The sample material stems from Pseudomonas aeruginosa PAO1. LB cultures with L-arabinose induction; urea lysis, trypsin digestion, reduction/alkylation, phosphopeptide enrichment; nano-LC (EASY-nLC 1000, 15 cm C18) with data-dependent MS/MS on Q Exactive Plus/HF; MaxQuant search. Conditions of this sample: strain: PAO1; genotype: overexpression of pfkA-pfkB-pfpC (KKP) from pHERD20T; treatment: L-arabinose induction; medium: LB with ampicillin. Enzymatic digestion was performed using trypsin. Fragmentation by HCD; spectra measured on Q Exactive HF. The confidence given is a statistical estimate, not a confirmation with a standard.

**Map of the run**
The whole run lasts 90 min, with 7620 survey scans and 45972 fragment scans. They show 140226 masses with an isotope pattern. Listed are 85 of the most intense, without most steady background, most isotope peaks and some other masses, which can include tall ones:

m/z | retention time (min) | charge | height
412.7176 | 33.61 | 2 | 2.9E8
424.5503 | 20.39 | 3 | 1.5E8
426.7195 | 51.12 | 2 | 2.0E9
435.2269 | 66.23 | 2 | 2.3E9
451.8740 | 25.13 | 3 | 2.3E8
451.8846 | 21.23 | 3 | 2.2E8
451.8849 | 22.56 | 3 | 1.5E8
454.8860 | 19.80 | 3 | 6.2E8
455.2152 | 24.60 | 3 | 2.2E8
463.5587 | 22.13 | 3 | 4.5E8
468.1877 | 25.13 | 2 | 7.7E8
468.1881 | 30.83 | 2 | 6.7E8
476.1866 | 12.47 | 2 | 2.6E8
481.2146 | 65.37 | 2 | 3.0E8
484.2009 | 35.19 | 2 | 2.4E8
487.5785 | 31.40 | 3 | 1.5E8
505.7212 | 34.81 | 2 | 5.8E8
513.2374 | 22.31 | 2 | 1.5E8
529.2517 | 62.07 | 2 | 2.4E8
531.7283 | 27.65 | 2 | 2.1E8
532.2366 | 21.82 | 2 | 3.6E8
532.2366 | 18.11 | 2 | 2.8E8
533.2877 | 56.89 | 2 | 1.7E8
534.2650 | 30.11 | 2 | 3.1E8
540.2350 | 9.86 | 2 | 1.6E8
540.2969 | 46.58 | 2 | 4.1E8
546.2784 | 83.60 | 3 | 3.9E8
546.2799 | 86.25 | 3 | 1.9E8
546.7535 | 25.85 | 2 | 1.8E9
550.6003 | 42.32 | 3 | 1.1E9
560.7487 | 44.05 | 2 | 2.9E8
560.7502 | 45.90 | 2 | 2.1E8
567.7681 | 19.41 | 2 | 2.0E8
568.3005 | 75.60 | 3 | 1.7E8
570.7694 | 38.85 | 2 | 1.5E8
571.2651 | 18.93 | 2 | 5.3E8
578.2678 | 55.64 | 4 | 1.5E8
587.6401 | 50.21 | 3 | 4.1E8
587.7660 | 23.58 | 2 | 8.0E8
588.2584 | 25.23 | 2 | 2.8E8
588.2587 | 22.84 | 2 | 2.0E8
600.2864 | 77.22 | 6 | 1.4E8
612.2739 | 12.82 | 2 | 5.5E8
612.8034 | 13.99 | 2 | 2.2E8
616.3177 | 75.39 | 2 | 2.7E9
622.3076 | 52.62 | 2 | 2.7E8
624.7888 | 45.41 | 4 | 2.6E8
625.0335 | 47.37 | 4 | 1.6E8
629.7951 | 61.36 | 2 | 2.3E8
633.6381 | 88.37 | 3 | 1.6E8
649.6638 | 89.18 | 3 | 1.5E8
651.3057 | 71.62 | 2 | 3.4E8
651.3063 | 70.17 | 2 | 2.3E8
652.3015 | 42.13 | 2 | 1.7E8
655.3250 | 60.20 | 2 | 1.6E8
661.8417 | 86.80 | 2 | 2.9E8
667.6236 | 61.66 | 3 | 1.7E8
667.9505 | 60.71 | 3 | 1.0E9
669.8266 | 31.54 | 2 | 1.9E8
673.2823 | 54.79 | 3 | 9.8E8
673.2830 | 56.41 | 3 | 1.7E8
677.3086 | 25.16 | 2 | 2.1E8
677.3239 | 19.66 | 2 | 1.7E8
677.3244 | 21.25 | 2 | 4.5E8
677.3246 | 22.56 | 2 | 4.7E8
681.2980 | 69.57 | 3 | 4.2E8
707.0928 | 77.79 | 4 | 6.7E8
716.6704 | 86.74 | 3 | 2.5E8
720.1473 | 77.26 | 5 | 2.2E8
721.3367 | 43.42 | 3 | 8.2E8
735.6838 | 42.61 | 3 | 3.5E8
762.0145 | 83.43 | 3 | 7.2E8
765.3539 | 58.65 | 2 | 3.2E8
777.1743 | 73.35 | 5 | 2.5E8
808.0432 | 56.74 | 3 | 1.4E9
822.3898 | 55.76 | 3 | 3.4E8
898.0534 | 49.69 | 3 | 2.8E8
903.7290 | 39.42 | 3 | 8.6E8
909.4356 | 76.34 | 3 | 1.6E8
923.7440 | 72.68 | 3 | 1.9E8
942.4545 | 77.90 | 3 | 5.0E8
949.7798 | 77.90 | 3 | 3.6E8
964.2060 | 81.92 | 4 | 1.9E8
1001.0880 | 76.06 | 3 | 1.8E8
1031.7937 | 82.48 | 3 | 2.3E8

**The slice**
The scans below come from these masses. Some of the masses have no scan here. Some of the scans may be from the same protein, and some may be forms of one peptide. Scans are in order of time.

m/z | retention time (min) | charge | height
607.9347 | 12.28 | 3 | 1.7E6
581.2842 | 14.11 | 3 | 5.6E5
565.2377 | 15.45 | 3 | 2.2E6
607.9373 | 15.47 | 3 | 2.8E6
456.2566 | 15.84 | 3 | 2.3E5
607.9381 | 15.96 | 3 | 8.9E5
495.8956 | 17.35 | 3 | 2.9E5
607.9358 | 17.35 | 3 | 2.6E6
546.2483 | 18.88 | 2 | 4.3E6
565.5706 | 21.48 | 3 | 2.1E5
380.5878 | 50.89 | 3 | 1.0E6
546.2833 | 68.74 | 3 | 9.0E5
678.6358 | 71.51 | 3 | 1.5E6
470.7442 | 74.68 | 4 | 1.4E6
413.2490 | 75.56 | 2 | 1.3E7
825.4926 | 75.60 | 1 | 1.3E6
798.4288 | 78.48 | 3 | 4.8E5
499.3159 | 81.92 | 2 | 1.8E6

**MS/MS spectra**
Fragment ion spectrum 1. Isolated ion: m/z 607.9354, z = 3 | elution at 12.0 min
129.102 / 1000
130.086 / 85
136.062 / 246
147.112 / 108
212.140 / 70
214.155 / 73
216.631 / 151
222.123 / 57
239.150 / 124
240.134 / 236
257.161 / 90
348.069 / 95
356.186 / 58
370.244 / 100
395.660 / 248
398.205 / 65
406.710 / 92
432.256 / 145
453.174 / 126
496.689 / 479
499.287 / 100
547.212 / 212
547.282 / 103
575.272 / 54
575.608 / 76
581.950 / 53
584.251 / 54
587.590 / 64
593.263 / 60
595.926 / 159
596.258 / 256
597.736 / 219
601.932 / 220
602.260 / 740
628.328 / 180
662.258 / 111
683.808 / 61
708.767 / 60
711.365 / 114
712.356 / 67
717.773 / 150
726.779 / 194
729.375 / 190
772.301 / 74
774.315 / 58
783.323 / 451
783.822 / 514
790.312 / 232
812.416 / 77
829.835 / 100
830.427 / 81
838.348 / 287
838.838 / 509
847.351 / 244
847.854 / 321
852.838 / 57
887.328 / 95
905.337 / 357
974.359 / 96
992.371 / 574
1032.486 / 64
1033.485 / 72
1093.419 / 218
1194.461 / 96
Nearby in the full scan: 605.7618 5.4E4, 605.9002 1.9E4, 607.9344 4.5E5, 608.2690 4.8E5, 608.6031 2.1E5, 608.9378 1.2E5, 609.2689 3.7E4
Candidate: KQIEETTSDY[Phospho]DREK
Reliability: 0.99
Ions assigned: 129.102 y1-H2O; 602.260 precursor-NH3+++; 992.371 y7; 783.822 y12++ isotope; 838.838 y13-NH3++; 496.689 y7++; 783.323 y12++; 905.337 y6; 847.854 y13++ isotope; 838.348 b13++; 395.660 y5++; 847.351 y13++; 240.134 b2-NH3; 790.312 y5; 601.932 precursor-H2O+++; 597.736 y9++; 1093.419 y8; 547.212 y8++; 726.779 y11++; 729.375 b6; 628.328 b5; 216.631 y3++; 717.773 y11-H2O++; 432.256 y3; 453.174 y6++; 239.150 b2-H2O; 711.365 b6-H2O; 662.258 y10++; 147.112 y1; 547.282 y4; 370.244 b3; 499.287 b4; 829.835 b13-NH3++; 974.359 y7-H2O; 1194.461 y9; 887.328 y6-H2O; 406.710 b7-H2O++; 257.161 b2; 130.086 y1-NH3; 830.427 b7; 812.416 b7-H2O; 575.608 precursor-H3PO4+++ isotope; 772.301 y5-H2O; 1033.485 b9 isotope; 712.356 b6-NH3; 1032.486 b9; 774.315 y12-H2O++; 356.186 b6-H2O++; 575.272 precursor-H3PO4+++

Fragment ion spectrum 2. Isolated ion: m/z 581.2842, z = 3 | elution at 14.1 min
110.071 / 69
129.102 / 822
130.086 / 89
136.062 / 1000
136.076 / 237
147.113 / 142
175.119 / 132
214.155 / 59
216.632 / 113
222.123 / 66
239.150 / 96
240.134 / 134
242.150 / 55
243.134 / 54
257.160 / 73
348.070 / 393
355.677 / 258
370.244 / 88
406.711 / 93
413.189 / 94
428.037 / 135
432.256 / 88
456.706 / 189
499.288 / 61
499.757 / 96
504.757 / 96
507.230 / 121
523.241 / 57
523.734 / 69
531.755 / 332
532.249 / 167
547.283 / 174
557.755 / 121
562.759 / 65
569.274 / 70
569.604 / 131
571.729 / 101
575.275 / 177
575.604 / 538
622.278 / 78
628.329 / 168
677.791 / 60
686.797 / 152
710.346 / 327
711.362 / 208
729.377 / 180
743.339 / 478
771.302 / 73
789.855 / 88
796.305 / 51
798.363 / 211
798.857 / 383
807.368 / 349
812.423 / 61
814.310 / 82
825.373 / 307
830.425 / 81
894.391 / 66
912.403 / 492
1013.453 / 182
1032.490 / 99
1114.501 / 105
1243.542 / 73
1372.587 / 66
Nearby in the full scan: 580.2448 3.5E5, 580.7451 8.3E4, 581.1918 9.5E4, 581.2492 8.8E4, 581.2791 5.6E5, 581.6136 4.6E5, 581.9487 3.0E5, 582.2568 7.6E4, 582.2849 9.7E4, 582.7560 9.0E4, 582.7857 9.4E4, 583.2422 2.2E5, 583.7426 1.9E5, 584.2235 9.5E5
Compared with scan 1, this peptide measures about 79.95 Da lighter. Recurring here: that scan's b5, b6, b7, b9, y1, y3, y3++ and y4. Shifted by that mass, divided by the ion's charge: that scan's b13++ to 798.363, y5 to 710.346, y5++ to 355.677, y6 to 825.373, y6++ to 413.189.
Candidate: KQIEETTSDYDREK
Reliability: 0.99
Ions assigned: 129.102 y1-H2O; 575.604 precursor-NH3+++; 912.403 y7; 743.339 y12++; 798.857 y13-NH3++; 807.368 y13++; 710.346 y5; 825.373 y6; 355.677 y5++; 136.076 Imm-Y; 798.363 b13++; 711.362 b6-H2O; 456.706 y7++; 1013.453 y8; 729.377 b6; 575.275 precursor-H2O+++; 547.283 y4; 628.329 b5; 686.797 y11++; 147.113 y1; 240.134 b2-NH3; 507.230 y8++; 557.755 y9++; 216.632 y3++; 1114.501 y9; 1032.490 b9; 239.150 b2-H2O; 413.189 y6++; 406.711 b7-H2O++; 130.086 y1-NH3; 370.244 b3; 432.256 y3; 789.855 b13-NH3++; 830.425 b7; 622.278 y10++; 257.160 b2; 1243.542 y10; 894.391 y7-H2O; 1372.587 y11; 499.288 b4; 677.791 y11-H2O++; 214.155 internal QI-CO; 242.150 internal QI; 243.134 internal IE

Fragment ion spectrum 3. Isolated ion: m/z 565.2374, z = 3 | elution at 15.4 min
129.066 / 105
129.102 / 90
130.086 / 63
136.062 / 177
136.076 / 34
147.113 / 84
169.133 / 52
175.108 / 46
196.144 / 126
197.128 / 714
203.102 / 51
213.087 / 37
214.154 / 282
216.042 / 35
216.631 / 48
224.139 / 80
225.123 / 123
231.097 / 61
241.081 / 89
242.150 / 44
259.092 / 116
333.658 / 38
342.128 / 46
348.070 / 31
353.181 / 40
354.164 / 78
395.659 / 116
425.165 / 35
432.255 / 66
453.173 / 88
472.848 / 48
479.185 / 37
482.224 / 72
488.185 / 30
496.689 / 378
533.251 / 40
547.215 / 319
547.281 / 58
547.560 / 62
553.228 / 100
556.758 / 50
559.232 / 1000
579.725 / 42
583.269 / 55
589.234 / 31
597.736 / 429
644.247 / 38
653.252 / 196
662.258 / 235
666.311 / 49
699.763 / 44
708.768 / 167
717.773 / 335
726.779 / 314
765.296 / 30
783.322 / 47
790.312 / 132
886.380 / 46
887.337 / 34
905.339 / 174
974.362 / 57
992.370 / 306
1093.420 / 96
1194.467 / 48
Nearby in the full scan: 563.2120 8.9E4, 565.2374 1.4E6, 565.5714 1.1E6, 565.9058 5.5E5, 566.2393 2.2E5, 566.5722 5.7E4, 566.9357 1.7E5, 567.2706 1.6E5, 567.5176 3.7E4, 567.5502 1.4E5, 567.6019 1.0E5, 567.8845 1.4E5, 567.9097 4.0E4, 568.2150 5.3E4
Compared with scan 1, the neutral mass is about 128.09 Da lighter. Recurring here: scan 1's y7++, y8, y8++, y9, y9++, y10++, y11++ and y12++. Moved by the same mass: that scan's b3 to 242.150 (b2 here).
Candidate: QIEETTSDY[Phospho]DREK
Reliability: 0.99
Ions assigned: 559.232 precursor-H2O+++; 597.736 y9++; 496.689 y7++; 717.773 y11-H2O++; 547.215 y8++; 726.779 y11++; 992.370 y7; 214.154 a2; 662.258 y10++; 653.252 y10-H2O++; 905.339 y6; 790.312 y5; 225.123 b2-NH3; 395.659 y5++; 259.092 internal EE; 1093.420 y8; 129.102 y1-H2O; 241.081 internal EE-H2O; 453.173 y6++; 147.113 y1; 224.139 b2-H2O; 354.164 b3-NH3; 482.224 b4-H2O; 432.255 y3; 130.086 y1-NH3; 231.097 internal ET; 547.281 y4; 974.362 y7-H2O; 583.269 b5-H2O; 203.102 internal TT; 216.631 y3++; 1194.467 y9; 783.322 y12++; 175.108 internal TT-CO; 886.380 b8-H2O; 242.150 b2; 353.181 b3-H2O; 213.087 internal ET-H2O; 216.042 Imm-Y(ph); 136.076 Imm-Y; 765.296 b12-H2O++

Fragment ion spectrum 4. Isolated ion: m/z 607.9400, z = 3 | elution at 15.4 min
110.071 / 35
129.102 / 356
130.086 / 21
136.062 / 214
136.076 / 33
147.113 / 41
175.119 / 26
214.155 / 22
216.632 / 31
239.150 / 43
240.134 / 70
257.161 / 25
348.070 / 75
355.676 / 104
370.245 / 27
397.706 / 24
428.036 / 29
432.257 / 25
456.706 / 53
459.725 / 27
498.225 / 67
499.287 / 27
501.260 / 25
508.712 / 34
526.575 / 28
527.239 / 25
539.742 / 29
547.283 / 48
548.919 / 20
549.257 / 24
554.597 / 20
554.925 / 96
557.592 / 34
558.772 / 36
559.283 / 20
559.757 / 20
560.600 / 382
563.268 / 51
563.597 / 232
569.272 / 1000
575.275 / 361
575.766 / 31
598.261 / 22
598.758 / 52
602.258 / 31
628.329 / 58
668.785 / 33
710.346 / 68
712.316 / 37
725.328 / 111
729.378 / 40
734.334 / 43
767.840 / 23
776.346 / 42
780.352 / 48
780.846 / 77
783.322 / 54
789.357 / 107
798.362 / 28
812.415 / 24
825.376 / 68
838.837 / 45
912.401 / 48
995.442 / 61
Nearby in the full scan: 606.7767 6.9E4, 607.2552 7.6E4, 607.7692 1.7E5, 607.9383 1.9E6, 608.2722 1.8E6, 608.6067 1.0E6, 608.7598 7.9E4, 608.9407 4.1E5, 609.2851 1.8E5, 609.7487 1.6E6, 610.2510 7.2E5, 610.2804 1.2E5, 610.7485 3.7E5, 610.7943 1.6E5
Same precursor as scan 1, but 3 min later. A modification may sit on another residue here, which would move the fragments between the two sites. Recurring here: that scan's b4, b5, b6, y1, y3, y3++, y4 and y12++.
Candidate: KQIEETT[Phospho]SDYDREK
Reliability: 0.98
Ions assigned: 575.275 precursor-H3PO4+++; 129.102 y1-H2O; 789.357 b13-H3PO4++; 355.676 y5++; 240.134 b2-NH3; 710.346 y5; 825.376 y6; 498.225 y8-H3PO4++; 995.442 y8-H3PO4; 628.329 b5; 783.322 y12++; 456.706 y7++; 912.401 y7; 547.283 y4; 838.837 y13-NH3++; 734.334 y12-H3PO4++; 239.150 b2-H2O; 147.113 y1; 729.378 b6; 136.076 Imm-Y; 602.258 precursor-NH3+++; 216.632 y3++; 798.362 y13-H3PO4++; 370.245 b3; 499.287 b4; 432.257 y3; 257.161 b2; 812.415 b7-H3PO4; 130.086 y1-NH3

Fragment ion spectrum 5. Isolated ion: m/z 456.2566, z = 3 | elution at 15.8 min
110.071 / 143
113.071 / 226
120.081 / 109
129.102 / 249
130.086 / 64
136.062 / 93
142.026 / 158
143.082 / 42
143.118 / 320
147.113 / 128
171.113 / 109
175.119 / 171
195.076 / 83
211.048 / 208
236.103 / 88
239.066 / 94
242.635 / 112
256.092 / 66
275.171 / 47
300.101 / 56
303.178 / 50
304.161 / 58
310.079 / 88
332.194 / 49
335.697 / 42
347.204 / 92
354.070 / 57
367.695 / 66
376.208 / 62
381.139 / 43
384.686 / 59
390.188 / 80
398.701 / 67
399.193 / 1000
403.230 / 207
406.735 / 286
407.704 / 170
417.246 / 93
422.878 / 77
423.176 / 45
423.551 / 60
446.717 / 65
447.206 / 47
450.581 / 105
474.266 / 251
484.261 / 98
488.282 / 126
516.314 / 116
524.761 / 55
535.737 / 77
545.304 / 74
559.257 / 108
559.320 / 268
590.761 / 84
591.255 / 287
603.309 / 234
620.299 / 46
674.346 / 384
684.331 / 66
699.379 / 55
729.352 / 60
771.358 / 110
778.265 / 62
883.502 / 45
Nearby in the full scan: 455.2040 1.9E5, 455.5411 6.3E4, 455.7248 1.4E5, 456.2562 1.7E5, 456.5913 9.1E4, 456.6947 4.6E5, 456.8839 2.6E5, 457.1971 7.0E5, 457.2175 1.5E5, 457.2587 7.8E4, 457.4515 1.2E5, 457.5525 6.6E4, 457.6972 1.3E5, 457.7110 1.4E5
Candidate: KARVEDALHATR
Reliability: 0.90
Ions assigned: 175.119 y1; 110.071 Imm-H; 242.635 y4++; 450.581 precursor-NH3+++; 484.261 y4; 347.204 y3; 699.379 b6; 883.502 b8

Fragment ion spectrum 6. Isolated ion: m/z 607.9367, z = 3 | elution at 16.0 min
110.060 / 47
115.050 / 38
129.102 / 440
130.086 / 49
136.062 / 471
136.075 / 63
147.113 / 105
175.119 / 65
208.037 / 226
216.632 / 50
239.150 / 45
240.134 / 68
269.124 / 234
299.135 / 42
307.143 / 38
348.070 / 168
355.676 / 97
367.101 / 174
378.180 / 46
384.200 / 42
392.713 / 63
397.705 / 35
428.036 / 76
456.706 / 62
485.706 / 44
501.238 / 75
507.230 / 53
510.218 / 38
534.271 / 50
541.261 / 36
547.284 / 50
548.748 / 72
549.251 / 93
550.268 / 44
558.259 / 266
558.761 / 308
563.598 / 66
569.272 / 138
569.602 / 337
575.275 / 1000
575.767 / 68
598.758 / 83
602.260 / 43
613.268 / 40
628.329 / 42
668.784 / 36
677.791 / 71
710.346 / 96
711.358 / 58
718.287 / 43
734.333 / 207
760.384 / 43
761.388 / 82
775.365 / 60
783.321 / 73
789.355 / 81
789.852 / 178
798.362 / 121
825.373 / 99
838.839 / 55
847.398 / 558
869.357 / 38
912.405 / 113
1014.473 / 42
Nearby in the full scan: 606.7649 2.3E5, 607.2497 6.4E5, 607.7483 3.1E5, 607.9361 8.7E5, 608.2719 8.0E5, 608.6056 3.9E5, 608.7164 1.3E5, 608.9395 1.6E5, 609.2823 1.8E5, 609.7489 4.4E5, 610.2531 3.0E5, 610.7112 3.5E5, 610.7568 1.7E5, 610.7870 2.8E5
The same precursor as scan 1, but 4 min later. A modification may sit on another residue here, which would move the fragments between the two sites. Recurring here: that scan's b5, y1, y3++, y4 and y12++.
Candidate: KQIEET[Phospho]TSDYDREK
Reliability: 0.95
Ions assigned: 575.275 precursor-H3PO4+++; 129.102 y1-H2O; 734.333 y12-H3PO4++; 798.362 y13-H3PO4++; 912.405 y7; 147.113 y1; 825.373 y6; 355.676 y5++; 710.346 y5; 549.251 y9-H3PO4++ isotope; 789.355 b13-H3PO4++; 783.321 y12++; 548.748 y9-H3PO4++; 677.791 y11-H3PO4++; 240.134 b2-NH3; 136.075 Imm-Y; 456.706 y7++; 838.839 y13-NH3++; 507.230 y8++; 216.632 y3++; 547.284 y4; 130.086 y1-NH3; 239.150 b2-H2O; 602.260 precursor-NH3+++; 628.329 b5; 1014.473 b9-H3PO4; 613.268 y10-H3PO4++

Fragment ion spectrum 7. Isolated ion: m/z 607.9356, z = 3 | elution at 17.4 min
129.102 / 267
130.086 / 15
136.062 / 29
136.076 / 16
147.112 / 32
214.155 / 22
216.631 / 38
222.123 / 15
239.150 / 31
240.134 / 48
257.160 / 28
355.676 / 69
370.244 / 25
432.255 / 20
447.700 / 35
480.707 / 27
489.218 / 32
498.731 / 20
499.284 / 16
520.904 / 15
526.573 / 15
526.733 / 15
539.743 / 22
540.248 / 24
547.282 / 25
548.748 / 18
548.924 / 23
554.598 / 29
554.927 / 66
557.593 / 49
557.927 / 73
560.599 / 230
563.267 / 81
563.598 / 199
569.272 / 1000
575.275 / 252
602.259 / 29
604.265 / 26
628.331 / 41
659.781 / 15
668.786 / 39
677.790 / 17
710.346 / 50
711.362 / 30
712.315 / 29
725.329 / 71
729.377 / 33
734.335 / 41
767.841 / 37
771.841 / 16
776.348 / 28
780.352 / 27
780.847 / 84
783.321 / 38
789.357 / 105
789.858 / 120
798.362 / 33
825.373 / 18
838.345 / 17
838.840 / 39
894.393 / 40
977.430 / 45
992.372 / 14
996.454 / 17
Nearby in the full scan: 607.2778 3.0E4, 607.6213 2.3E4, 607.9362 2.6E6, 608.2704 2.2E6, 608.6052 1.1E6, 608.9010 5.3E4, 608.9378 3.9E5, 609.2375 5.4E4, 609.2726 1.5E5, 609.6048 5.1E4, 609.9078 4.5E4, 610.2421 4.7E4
Same precursor as scan 1, but 5 min later. A modification may sit on another residue here, which would move the fragments between the two sites. Recurring here: that scan's b6, b13++, y1, y3, y3++, y4, y7 and y12++.
Candidate: KQIEETTS[Phospho]DYDREK
Reliability: 0.99
Ions assigned: 129.102 y1-H2O; 575.275 precursor-H3PO4+++; 789.858 b13-H3PO4++ isotope; 789.357 b13-H3PO4++; 355.676 y5++; 710.346 y5; 240.134 b2-NH3; 628.331 b5; 734.335 y12-H3PO4++; 894.393 y7-H3PO4; 838.840 y13-NH3++; 216.631 y3++; 783.321 y12++; 447.700 y7-H3PO4++; 798.362 y13-H3PO4++; 729.377 b6; 147.112 y1; 239.150 b2-H2O; 711.362 b6-H2O; 602.259 precursor-NH3+++; 257.160 b2; 370.244 b3; 547.282 y4; 432.255 y3; 825.373 y6; 548.748 y9-H3PO4++; 677.790 y11-H3PO4++; 838.345 b13++; 136.076 Imm-Y; 499.284 b4; 130.086 y1-NH3; 992.372 y7

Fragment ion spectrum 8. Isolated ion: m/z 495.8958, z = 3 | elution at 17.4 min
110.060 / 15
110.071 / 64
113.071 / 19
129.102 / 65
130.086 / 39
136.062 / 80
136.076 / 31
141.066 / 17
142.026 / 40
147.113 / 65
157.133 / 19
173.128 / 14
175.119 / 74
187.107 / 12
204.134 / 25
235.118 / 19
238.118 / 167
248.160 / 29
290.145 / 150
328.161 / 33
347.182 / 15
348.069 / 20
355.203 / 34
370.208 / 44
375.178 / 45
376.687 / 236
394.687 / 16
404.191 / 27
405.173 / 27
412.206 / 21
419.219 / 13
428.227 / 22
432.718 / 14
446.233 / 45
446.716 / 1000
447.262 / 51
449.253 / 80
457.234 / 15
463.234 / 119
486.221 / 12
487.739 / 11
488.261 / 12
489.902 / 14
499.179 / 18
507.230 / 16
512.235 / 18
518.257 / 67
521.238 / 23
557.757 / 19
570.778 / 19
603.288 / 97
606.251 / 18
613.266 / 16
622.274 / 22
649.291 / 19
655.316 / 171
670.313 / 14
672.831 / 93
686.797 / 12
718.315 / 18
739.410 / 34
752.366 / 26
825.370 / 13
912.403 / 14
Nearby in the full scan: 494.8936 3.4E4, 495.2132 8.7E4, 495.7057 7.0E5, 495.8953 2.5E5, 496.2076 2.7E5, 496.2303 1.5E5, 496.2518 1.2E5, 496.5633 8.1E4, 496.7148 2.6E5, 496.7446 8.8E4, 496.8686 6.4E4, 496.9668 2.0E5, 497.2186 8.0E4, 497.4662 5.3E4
Compared with scan 2, this peptide measures about 256.17 Da lighter. Recurring here: scan 2's y1, y6, y7, y8++, y9++, y10++ and y11++.
Candidate: IEETTSDYDREK
Reliability: 0.90
Ions assigned: 129.102 y1-H2O; 147.113 y1; 130.086 y1-NH3; 136.076 Imm-Y; 622.274 y10++; 557.757 y9++; 507.230 y8++; 613.266 y10-H2O++; 912.403 y7; 825.370 y6; 686.797 y11++

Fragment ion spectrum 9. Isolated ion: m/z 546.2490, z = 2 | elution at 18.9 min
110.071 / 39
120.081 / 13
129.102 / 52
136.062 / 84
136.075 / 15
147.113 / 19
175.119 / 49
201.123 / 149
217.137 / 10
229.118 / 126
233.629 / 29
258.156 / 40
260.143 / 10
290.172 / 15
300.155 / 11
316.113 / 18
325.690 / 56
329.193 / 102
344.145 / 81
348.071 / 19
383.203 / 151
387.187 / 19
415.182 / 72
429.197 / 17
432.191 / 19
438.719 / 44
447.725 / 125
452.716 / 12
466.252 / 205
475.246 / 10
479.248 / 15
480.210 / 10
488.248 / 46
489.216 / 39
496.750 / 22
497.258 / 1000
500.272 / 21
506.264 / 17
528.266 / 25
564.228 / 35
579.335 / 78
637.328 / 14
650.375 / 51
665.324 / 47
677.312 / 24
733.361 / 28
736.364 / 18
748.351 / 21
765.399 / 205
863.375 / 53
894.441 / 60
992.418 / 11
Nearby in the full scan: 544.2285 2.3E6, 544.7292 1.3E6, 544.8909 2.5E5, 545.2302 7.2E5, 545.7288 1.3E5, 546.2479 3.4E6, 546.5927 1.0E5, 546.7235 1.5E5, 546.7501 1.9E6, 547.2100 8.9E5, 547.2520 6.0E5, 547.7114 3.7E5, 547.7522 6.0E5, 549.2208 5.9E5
Candidate: VEDALHAT[Phospho]R
Reliability: 0.99
Ions assigned: 497.258 precursor-H3PO4++; 765.399 y7-H3PO4; 466.252 y4-H3PO4; 383.203 y7-H3PO4++; 201.123 a2; 229.118 b2; 447.725 y8-H3PO4++; 329.193 y3-H3PO4; 344.145 b3; 579.335 y5-H3PO4; 415.182 b4; 894.441 y8-H3PO4; 325.690 y6-H3PO4++; 863.375 y7; 650.375 y6-H3PO4; 175.119 y1; 665.324 b6; 258.156 y2-H3PO4; 110.071 Imm-H; 564.228 y4; 233.629 y4-H3PO4++; 528.266 b5; 677.312 y5; 748.351 y6; 500.272 a5; 387.187 a4; 432.191 y7++; 316.113 internal EDA; 736.364 b7; 429.197 internal EDAL; 290.172 y5-H3PO4++; 637.328 a6; 300.155 internal DAL; 992.418 y8

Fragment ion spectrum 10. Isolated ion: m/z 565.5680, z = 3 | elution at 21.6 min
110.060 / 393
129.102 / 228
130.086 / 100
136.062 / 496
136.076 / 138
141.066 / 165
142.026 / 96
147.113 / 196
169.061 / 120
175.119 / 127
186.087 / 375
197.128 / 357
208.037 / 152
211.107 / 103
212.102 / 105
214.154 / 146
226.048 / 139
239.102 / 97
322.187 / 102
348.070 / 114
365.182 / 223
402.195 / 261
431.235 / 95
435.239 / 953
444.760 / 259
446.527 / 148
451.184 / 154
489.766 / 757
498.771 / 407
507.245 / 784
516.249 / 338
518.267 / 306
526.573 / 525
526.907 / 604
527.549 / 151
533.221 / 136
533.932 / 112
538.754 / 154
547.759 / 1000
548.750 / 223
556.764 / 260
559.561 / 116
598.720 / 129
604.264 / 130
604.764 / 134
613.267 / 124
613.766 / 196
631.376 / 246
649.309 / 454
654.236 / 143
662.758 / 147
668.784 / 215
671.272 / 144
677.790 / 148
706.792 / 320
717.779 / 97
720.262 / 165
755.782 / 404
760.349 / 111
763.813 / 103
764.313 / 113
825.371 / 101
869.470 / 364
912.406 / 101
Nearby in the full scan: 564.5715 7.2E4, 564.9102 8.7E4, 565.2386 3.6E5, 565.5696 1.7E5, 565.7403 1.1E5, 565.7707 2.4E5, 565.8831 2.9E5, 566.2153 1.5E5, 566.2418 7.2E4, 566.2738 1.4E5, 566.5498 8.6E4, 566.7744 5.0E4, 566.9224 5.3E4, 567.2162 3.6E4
Candidate: QIEET[Phospho]TSDYDREK with an M+1 precursor
Reliability: 0.35
Next best: Q[Deamidated]IEET[Phospho]TSDYDREK (0.30); QIEETT[Phospho]SDYDREK with an M+1 precursor (0.25)
Ions assigned under the best match: 129.102 y1-H2O; 548.750 y9-H3PO4++; 147.113 y1; 613.766 y10-H3PO4++ isotope; 677.790 y11-H3PO4++; 214.154 a2; 136.076 Imm-Y; 613.267 y10-H3PO4++; 559.561 precursor-NH3+++; 825.371 y6; 912.406 y7; 130.086 y1-NH3; 717.779 y11-H2O++

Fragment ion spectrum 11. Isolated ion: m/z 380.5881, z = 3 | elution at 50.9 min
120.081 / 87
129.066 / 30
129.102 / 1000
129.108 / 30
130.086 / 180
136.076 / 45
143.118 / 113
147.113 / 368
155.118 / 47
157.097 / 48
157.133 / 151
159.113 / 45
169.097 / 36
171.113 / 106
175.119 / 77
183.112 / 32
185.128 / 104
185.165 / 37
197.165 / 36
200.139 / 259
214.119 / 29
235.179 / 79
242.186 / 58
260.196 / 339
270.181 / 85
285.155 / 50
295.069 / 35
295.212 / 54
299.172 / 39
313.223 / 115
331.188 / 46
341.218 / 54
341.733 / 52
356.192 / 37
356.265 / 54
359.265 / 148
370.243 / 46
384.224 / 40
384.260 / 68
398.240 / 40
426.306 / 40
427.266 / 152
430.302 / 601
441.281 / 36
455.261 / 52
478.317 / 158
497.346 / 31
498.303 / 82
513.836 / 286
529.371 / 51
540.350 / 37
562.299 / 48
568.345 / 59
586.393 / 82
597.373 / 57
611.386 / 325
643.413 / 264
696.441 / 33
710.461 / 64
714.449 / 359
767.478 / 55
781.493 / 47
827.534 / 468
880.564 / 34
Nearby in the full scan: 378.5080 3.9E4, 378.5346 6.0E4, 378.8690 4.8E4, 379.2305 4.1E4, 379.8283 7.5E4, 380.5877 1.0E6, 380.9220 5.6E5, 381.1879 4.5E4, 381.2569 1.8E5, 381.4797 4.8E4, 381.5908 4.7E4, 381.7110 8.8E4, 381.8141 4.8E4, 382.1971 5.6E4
Candidate: LAKLAGGVAVIK
Reliability: 0.99
Ions assigned: 129.102 y1-H2O; 430.302 y4; 827.534 y9; 147.113 y1; 714.449 y8; 260.196 y2; 611.386 b7; 513.836 y11++; 643.413 y7; 200.139 internal AK; 130.086 y1-NH3; 478.317 y10++; 157.133 a2; 359.265 y3; 313.223 b3; 143.118 internal VA-CO; 171.113 internal VA; 185.128 b2; 270.181 internal VAV; 586.393 y6; 384.260 internal AKLA; 710.461 b8; 242.186 y2-H2O; 295.212 b3-H2O; 529.371 y5; 285.155 internal AGGV; 157.097 internal GV; 781.493 b9; 370.243 internal KLAG; 426.306 b4; 299.172 internal LAGG; 880.564 b10; 497.346 b5; 129.066 internal AG; 214.119 internal GGV

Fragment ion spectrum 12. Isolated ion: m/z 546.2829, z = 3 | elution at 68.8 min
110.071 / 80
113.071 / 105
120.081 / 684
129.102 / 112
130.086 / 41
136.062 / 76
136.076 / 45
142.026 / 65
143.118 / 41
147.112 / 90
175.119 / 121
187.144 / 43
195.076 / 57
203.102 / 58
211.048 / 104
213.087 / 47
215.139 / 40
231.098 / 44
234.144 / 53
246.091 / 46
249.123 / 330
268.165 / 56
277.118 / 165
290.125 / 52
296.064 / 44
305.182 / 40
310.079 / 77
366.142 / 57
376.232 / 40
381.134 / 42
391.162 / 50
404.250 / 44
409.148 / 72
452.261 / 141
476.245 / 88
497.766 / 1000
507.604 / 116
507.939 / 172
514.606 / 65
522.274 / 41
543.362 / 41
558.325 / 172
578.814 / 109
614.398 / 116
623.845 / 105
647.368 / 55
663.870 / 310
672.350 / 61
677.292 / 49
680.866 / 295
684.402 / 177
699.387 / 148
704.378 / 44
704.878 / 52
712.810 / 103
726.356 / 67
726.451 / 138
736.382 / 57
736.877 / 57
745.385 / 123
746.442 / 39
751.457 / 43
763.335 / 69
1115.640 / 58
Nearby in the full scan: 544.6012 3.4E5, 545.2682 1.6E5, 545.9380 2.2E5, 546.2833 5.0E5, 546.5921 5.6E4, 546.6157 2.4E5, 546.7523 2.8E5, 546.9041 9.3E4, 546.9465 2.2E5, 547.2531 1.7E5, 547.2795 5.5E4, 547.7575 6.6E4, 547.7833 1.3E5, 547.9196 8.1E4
Candidate: FENMGAQLVKDVASK
Reliability: 0.99
Ions assigned: 120.081 Imm-F; 249.123 a2; 680.866 y13++; 558.325 y11++; 277.118 b2; 745.385 y14++; 129.102 y1-H2O; 623.845 y12++; 147.112 y1; 672.350 y13-NH3++; 1115.640 y11; 736.877 y14-H2O++ isotope; 736.382 y14-H2O++; 647.368 y6; 234.144 y2; 391.162 b3; 404.250 y4; 130.086 y1-NH3; 305.182 y3; 746.442 y7

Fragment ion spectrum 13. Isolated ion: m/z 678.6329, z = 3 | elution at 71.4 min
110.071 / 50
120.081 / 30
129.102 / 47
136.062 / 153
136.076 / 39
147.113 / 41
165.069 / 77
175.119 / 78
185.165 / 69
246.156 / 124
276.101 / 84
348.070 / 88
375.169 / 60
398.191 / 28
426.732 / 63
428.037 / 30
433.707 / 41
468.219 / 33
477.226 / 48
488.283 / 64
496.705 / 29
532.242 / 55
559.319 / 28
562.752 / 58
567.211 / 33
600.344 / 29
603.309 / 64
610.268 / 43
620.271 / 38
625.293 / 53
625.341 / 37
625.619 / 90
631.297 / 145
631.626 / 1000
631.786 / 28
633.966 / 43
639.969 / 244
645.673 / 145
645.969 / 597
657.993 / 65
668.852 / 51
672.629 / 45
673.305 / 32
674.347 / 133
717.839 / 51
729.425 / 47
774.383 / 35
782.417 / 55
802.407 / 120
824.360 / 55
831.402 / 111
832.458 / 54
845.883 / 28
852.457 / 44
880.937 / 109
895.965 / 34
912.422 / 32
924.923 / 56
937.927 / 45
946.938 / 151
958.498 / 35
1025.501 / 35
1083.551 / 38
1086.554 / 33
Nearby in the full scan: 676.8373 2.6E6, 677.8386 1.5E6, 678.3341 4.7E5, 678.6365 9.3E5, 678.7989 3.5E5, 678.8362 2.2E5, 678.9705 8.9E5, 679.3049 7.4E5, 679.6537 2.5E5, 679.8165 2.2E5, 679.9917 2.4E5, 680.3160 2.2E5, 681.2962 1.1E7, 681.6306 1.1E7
Candidate: ENT[Phospho]T[Phospho]IIDGAGVQADIEAR with an M+1 precursor
Reliability: 0.80
Next best: EN[Deamidated]T[Phospho]T[Phospho]IIDGAGVQADIEAR (0.10)
Deamidation and a 13C precursor both add about 1 Da.
Ions assigned under the best match: 674.347 y6; 246.156 y2; 802.407 y7; 175.119 y1; 488.283 y4; 603.309 y5; 958.498 y9; 1086.554 y11

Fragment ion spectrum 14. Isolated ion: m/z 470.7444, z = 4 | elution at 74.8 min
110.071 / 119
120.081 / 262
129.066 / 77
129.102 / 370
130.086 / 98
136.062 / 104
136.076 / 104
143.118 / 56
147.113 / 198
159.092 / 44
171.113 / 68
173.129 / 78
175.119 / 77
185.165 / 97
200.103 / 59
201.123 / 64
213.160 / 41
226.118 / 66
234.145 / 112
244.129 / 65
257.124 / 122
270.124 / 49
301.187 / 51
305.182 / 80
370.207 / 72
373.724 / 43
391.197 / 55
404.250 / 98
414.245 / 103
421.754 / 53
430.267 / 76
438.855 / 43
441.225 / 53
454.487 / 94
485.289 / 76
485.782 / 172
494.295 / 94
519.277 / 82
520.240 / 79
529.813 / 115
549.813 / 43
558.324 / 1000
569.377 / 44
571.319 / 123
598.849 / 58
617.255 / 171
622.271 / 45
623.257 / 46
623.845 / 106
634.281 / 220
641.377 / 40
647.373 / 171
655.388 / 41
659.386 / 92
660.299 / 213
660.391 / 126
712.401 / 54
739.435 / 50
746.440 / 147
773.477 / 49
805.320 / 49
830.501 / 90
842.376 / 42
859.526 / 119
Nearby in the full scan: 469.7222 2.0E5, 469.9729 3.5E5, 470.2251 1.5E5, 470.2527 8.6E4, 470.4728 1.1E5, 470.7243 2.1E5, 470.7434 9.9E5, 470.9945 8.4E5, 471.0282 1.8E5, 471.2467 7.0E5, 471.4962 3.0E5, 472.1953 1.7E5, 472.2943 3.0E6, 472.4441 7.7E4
Compared with scan 12, this peptide measures about 243.12 Da heavier. The peaks in common include scan 12's y1, y2, y3, y4, y6, y7, y11++ and y12++. Shifted by that mass: scan 12's b2 to 520.240 (b4 here), b3 to 634.281 (b5 here).
Candidate: DKFENMGAQLVKDVASK
Reliability: 0.99
Ions assigned: 558.324 y11++; 129.102 y1-H2O; 120.081 Imm-F; 634.281 b5; 147.113 y1; 485.782 y9-NH3++; 617.255 b5-NH3; 647.373 y6; 746.440 y7; 257.124 internal GAQ; 859.526 y8; 529.813 y10++; 234.145 y2; 623.845 y12++; 404.250 y4; 130.086 y1-NH3; 185.165 internal LV-CO; 494.295 y9++; 519.277 y5; 305.182 y3; 520.240 b4; 129.066 internal GA; 430.267 y8++; 485.289 y9-H2O++; 370.207 internal GAQL; 171.113 internal VA; 226.118 b2-H2O; 244.129 b2; 200.103 internal AQ; 143.118 internal VA-CO; 391.197 b3; 421.754 y8-NH3++; 805.320 b7-NH3; 549.813 y11-NH3++; 373.724 y7++; 213.160 internal LV

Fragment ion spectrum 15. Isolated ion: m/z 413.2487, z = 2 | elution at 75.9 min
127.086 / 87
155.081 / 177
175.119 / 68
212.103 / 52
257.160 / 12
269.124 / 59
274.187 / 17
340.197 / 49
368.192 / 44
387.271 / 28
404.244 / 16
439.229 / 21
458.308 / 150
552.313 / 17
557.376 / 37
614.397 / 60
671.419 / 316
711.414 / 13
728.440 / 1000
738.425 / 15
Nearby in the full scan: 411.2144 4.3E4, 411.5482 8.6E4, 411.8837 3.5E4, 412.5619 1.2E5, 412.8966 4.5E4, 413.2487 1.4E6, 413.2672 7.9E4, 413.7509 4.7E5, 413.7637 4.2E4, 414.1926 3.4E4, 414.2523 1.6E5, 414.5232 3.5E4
Candidate: PGGGVALVR
Reliability: 0.99
Ions assigned: 728.440 y8; 671.419 y7; 155.081 b2; 458.308 y4; 127.086 a2; 175.119 y1; 614.397 y6; 269.124 b4; 212.103 b3; 340.197 a5; 368.192 b5; 557.376 y5; 387.271 y3; 439.229 b6; 274.187 y2; 552.313 b7; 404.244 precursor-H2O++; 711.414 y8-NH3; 257.160 y2-NH3

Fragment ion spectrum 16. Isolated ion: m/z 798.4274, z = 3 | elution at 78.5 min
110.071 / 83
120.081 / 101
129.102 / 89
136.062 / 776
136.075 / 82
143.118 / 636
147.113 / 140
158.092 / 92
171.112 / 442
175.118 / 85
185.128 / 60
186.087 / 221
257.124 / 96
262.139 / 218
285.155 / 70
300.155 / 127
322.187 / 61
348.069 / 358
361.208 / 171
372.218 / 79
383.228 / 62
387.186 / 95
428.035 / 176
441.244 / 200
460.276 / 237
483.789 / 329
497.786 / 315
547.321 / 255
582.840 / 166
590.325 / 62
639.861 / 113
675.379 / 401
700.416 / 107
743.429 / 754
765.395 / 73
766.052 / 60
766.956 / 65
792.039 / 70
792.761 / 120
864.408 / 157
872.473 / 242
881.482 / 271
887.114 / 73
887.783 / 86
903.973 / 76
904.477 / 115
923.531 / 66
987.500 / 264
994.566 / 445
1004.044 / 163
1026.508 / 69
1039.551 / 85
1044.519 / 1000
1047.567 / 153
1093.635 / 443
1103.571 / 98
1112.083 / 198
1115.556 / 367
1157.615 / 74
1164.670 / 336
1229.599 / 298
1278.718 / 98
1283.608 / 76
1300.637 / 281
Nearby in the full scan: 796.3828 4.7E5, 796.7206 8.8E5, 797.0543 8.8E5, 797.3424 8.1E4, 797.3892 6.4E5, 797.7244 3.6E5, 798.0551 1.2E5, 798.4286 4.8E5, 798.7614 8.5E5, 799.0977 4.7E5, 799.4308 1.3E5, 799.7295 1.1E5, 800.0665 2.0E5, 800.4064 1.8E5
Candidate: AVESPLRQIVANAGDEPSVVVDK
Reliability: 0.99
Ions assigned: 1044.519 y10; 743.429 y7; 143.118 a2; 994.566 b9; 1093.635 b10; 171.112 b2; 675.379 b13++; 1115.556 y11; 1164.670 b11; 497.786 b9++; 1229.599 y12; 1300.637 y13; 881.482 b8; 987.500 y9; 547.321 b10++; 872.473 y8; 460.276 y4; 186.087 internal AN; 262.139 y2; 441.244 b8++; 1112.083 y21++; 361.208 y3; 582.840 b11++; 1004.044 y19++; 1047.567 y20++; 147.113 y1; 300.155 b3; 639.861 b12++; 1103.571 y21-NH3++; 1278.718 b12; 257.124 internal ANA; 387.186 b4; 158.092 internal AN-CO; 129.102 y1-H2O; 372.218 y7++; 1283.608 y13-NH3; 285.155 internal VAN; 1026.508 y10-H2O; 383.228 internal PSVV

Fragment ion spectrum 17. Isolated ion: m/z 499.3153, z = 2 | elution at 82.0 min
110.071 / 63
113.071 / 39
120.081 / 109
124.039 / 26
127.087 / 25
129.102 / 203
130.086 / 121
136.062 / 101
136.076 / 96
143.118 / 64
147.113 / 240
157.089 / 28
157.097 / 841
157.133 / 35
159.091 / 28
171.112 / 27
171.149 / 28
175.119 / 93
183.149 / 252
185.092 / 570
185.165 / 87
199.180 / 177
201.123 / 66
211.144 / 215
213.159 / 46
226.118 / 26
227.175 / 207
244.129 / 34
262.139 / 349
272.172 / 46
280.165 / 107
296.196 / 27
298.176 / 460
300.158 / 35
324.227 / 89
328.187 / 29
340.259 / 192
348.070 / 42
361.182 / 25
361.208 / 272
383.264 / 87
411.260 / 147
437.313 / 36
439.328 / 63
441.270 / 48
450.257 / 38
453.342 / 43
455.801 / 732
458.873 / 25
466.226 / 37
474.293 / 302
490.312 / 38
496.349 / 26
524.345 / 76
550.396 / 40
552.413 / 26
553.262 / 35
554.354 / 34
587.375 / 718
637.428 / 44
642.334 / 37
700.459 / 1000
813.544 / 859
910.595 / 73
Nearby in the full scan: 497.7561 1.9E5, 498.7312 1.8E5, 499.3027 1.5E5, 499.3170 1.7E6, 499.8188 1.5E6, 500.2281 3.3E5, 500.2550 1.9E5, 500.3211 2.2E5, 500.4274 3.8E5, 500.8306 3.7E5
Candidate: SPLLLLVDK
Reliability: 0.99
Ions assigned: 700.459 y6; 813.544 y7; 157.097 a2; 455.801 y8++; 587.375 y5; 185.092 b2; 298.176 b3; 262.139 y2; 474.293 y4; 361.208 y3; 183.149 internal PL-CO; 147.113 y1; 211.144 internal PL; 227.175 internal LL; 129.102 y1-H2O; 340.259 internal LLL; 199.180 internal LL-CO; 411.260 b4; 130.086 y1-NH3; 280.165 b3-H2O; 324.227 internal PLL; 185.165 internal LV-CO; 383.264 a4; 524.345 b5; 910.595 y8; 439.328 internal LLLV; 441.270 internal LLVD; 213.159 internal LV; 637.428 b6; 453.342 internal LLLL; 550.396 internal PLLLL; 490.312 precursor-H2O++; 437.313 internal PLLL; 244.129 y2-H2O; 328.187 internal LVD; 496.349 a5

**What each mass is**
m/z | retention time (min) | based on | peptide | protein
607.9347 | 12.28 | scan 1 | KQIEETTSDY[Phospho]DREK | groEL
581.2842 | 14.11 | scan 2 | KQIEETTSDYDREK | groEL
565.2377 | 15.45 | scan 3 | QIEETTSDY[Phospho]DREK | groEL
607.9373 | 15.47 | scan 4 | KQIEETT[Phospho]SDYDREK | groEL
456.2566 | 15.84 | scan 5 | KARVEDALHATR | groEL
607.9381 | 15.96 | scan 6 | KQIEET[Phospho]TSDYDREK | groEL
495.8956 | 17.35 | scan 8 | IEETTSDYDREK | groEL
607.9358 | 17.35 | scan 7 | KQIEETTS[Phospho]DYDREK | groEL
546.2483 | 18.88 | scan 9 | VEDALHAT[Phospho]R | groEL
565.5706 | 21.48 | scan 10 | QIEET[Phospho]TSDYDREK with an M+1 precursor (modification uncertain) | groEL
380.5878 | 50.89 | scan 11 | LAKLAGGVAVIK | groEL
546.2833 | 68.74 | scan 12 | FENMGAQLVKDVASK | groEL
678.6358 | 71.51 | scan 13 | ENT[Phospho]T[Phospho]IIDGAGVQADIEAR with an M+1 precursor (uncertain) | groEL
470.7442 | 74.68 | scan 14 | DKFENMGAQLVKDVASK | groEL
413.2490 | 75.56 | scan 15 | PGGGVALVR | groEL
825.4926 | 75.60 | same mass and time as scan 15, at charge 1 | PGGGVALVR | groEL
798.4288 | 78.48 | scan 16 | AVESPLRQIVANAGDEPSVVVDK | groEL
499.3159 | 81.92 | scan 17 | SPLLLLVDK | groEL

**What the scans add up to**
- Scans 1, 2, 3, 4, 5, 6, 7, 8, 9, 10, 11, 12, 13, 14, 15, 16 and 17: 12 peptides of Chaperonin GroEL (groEL, P30718). These scans cover residues 64-80, 217-225, 328-345, 351-364, 369-380, 393-404, 413-421 and 446-468 of its 547 residues.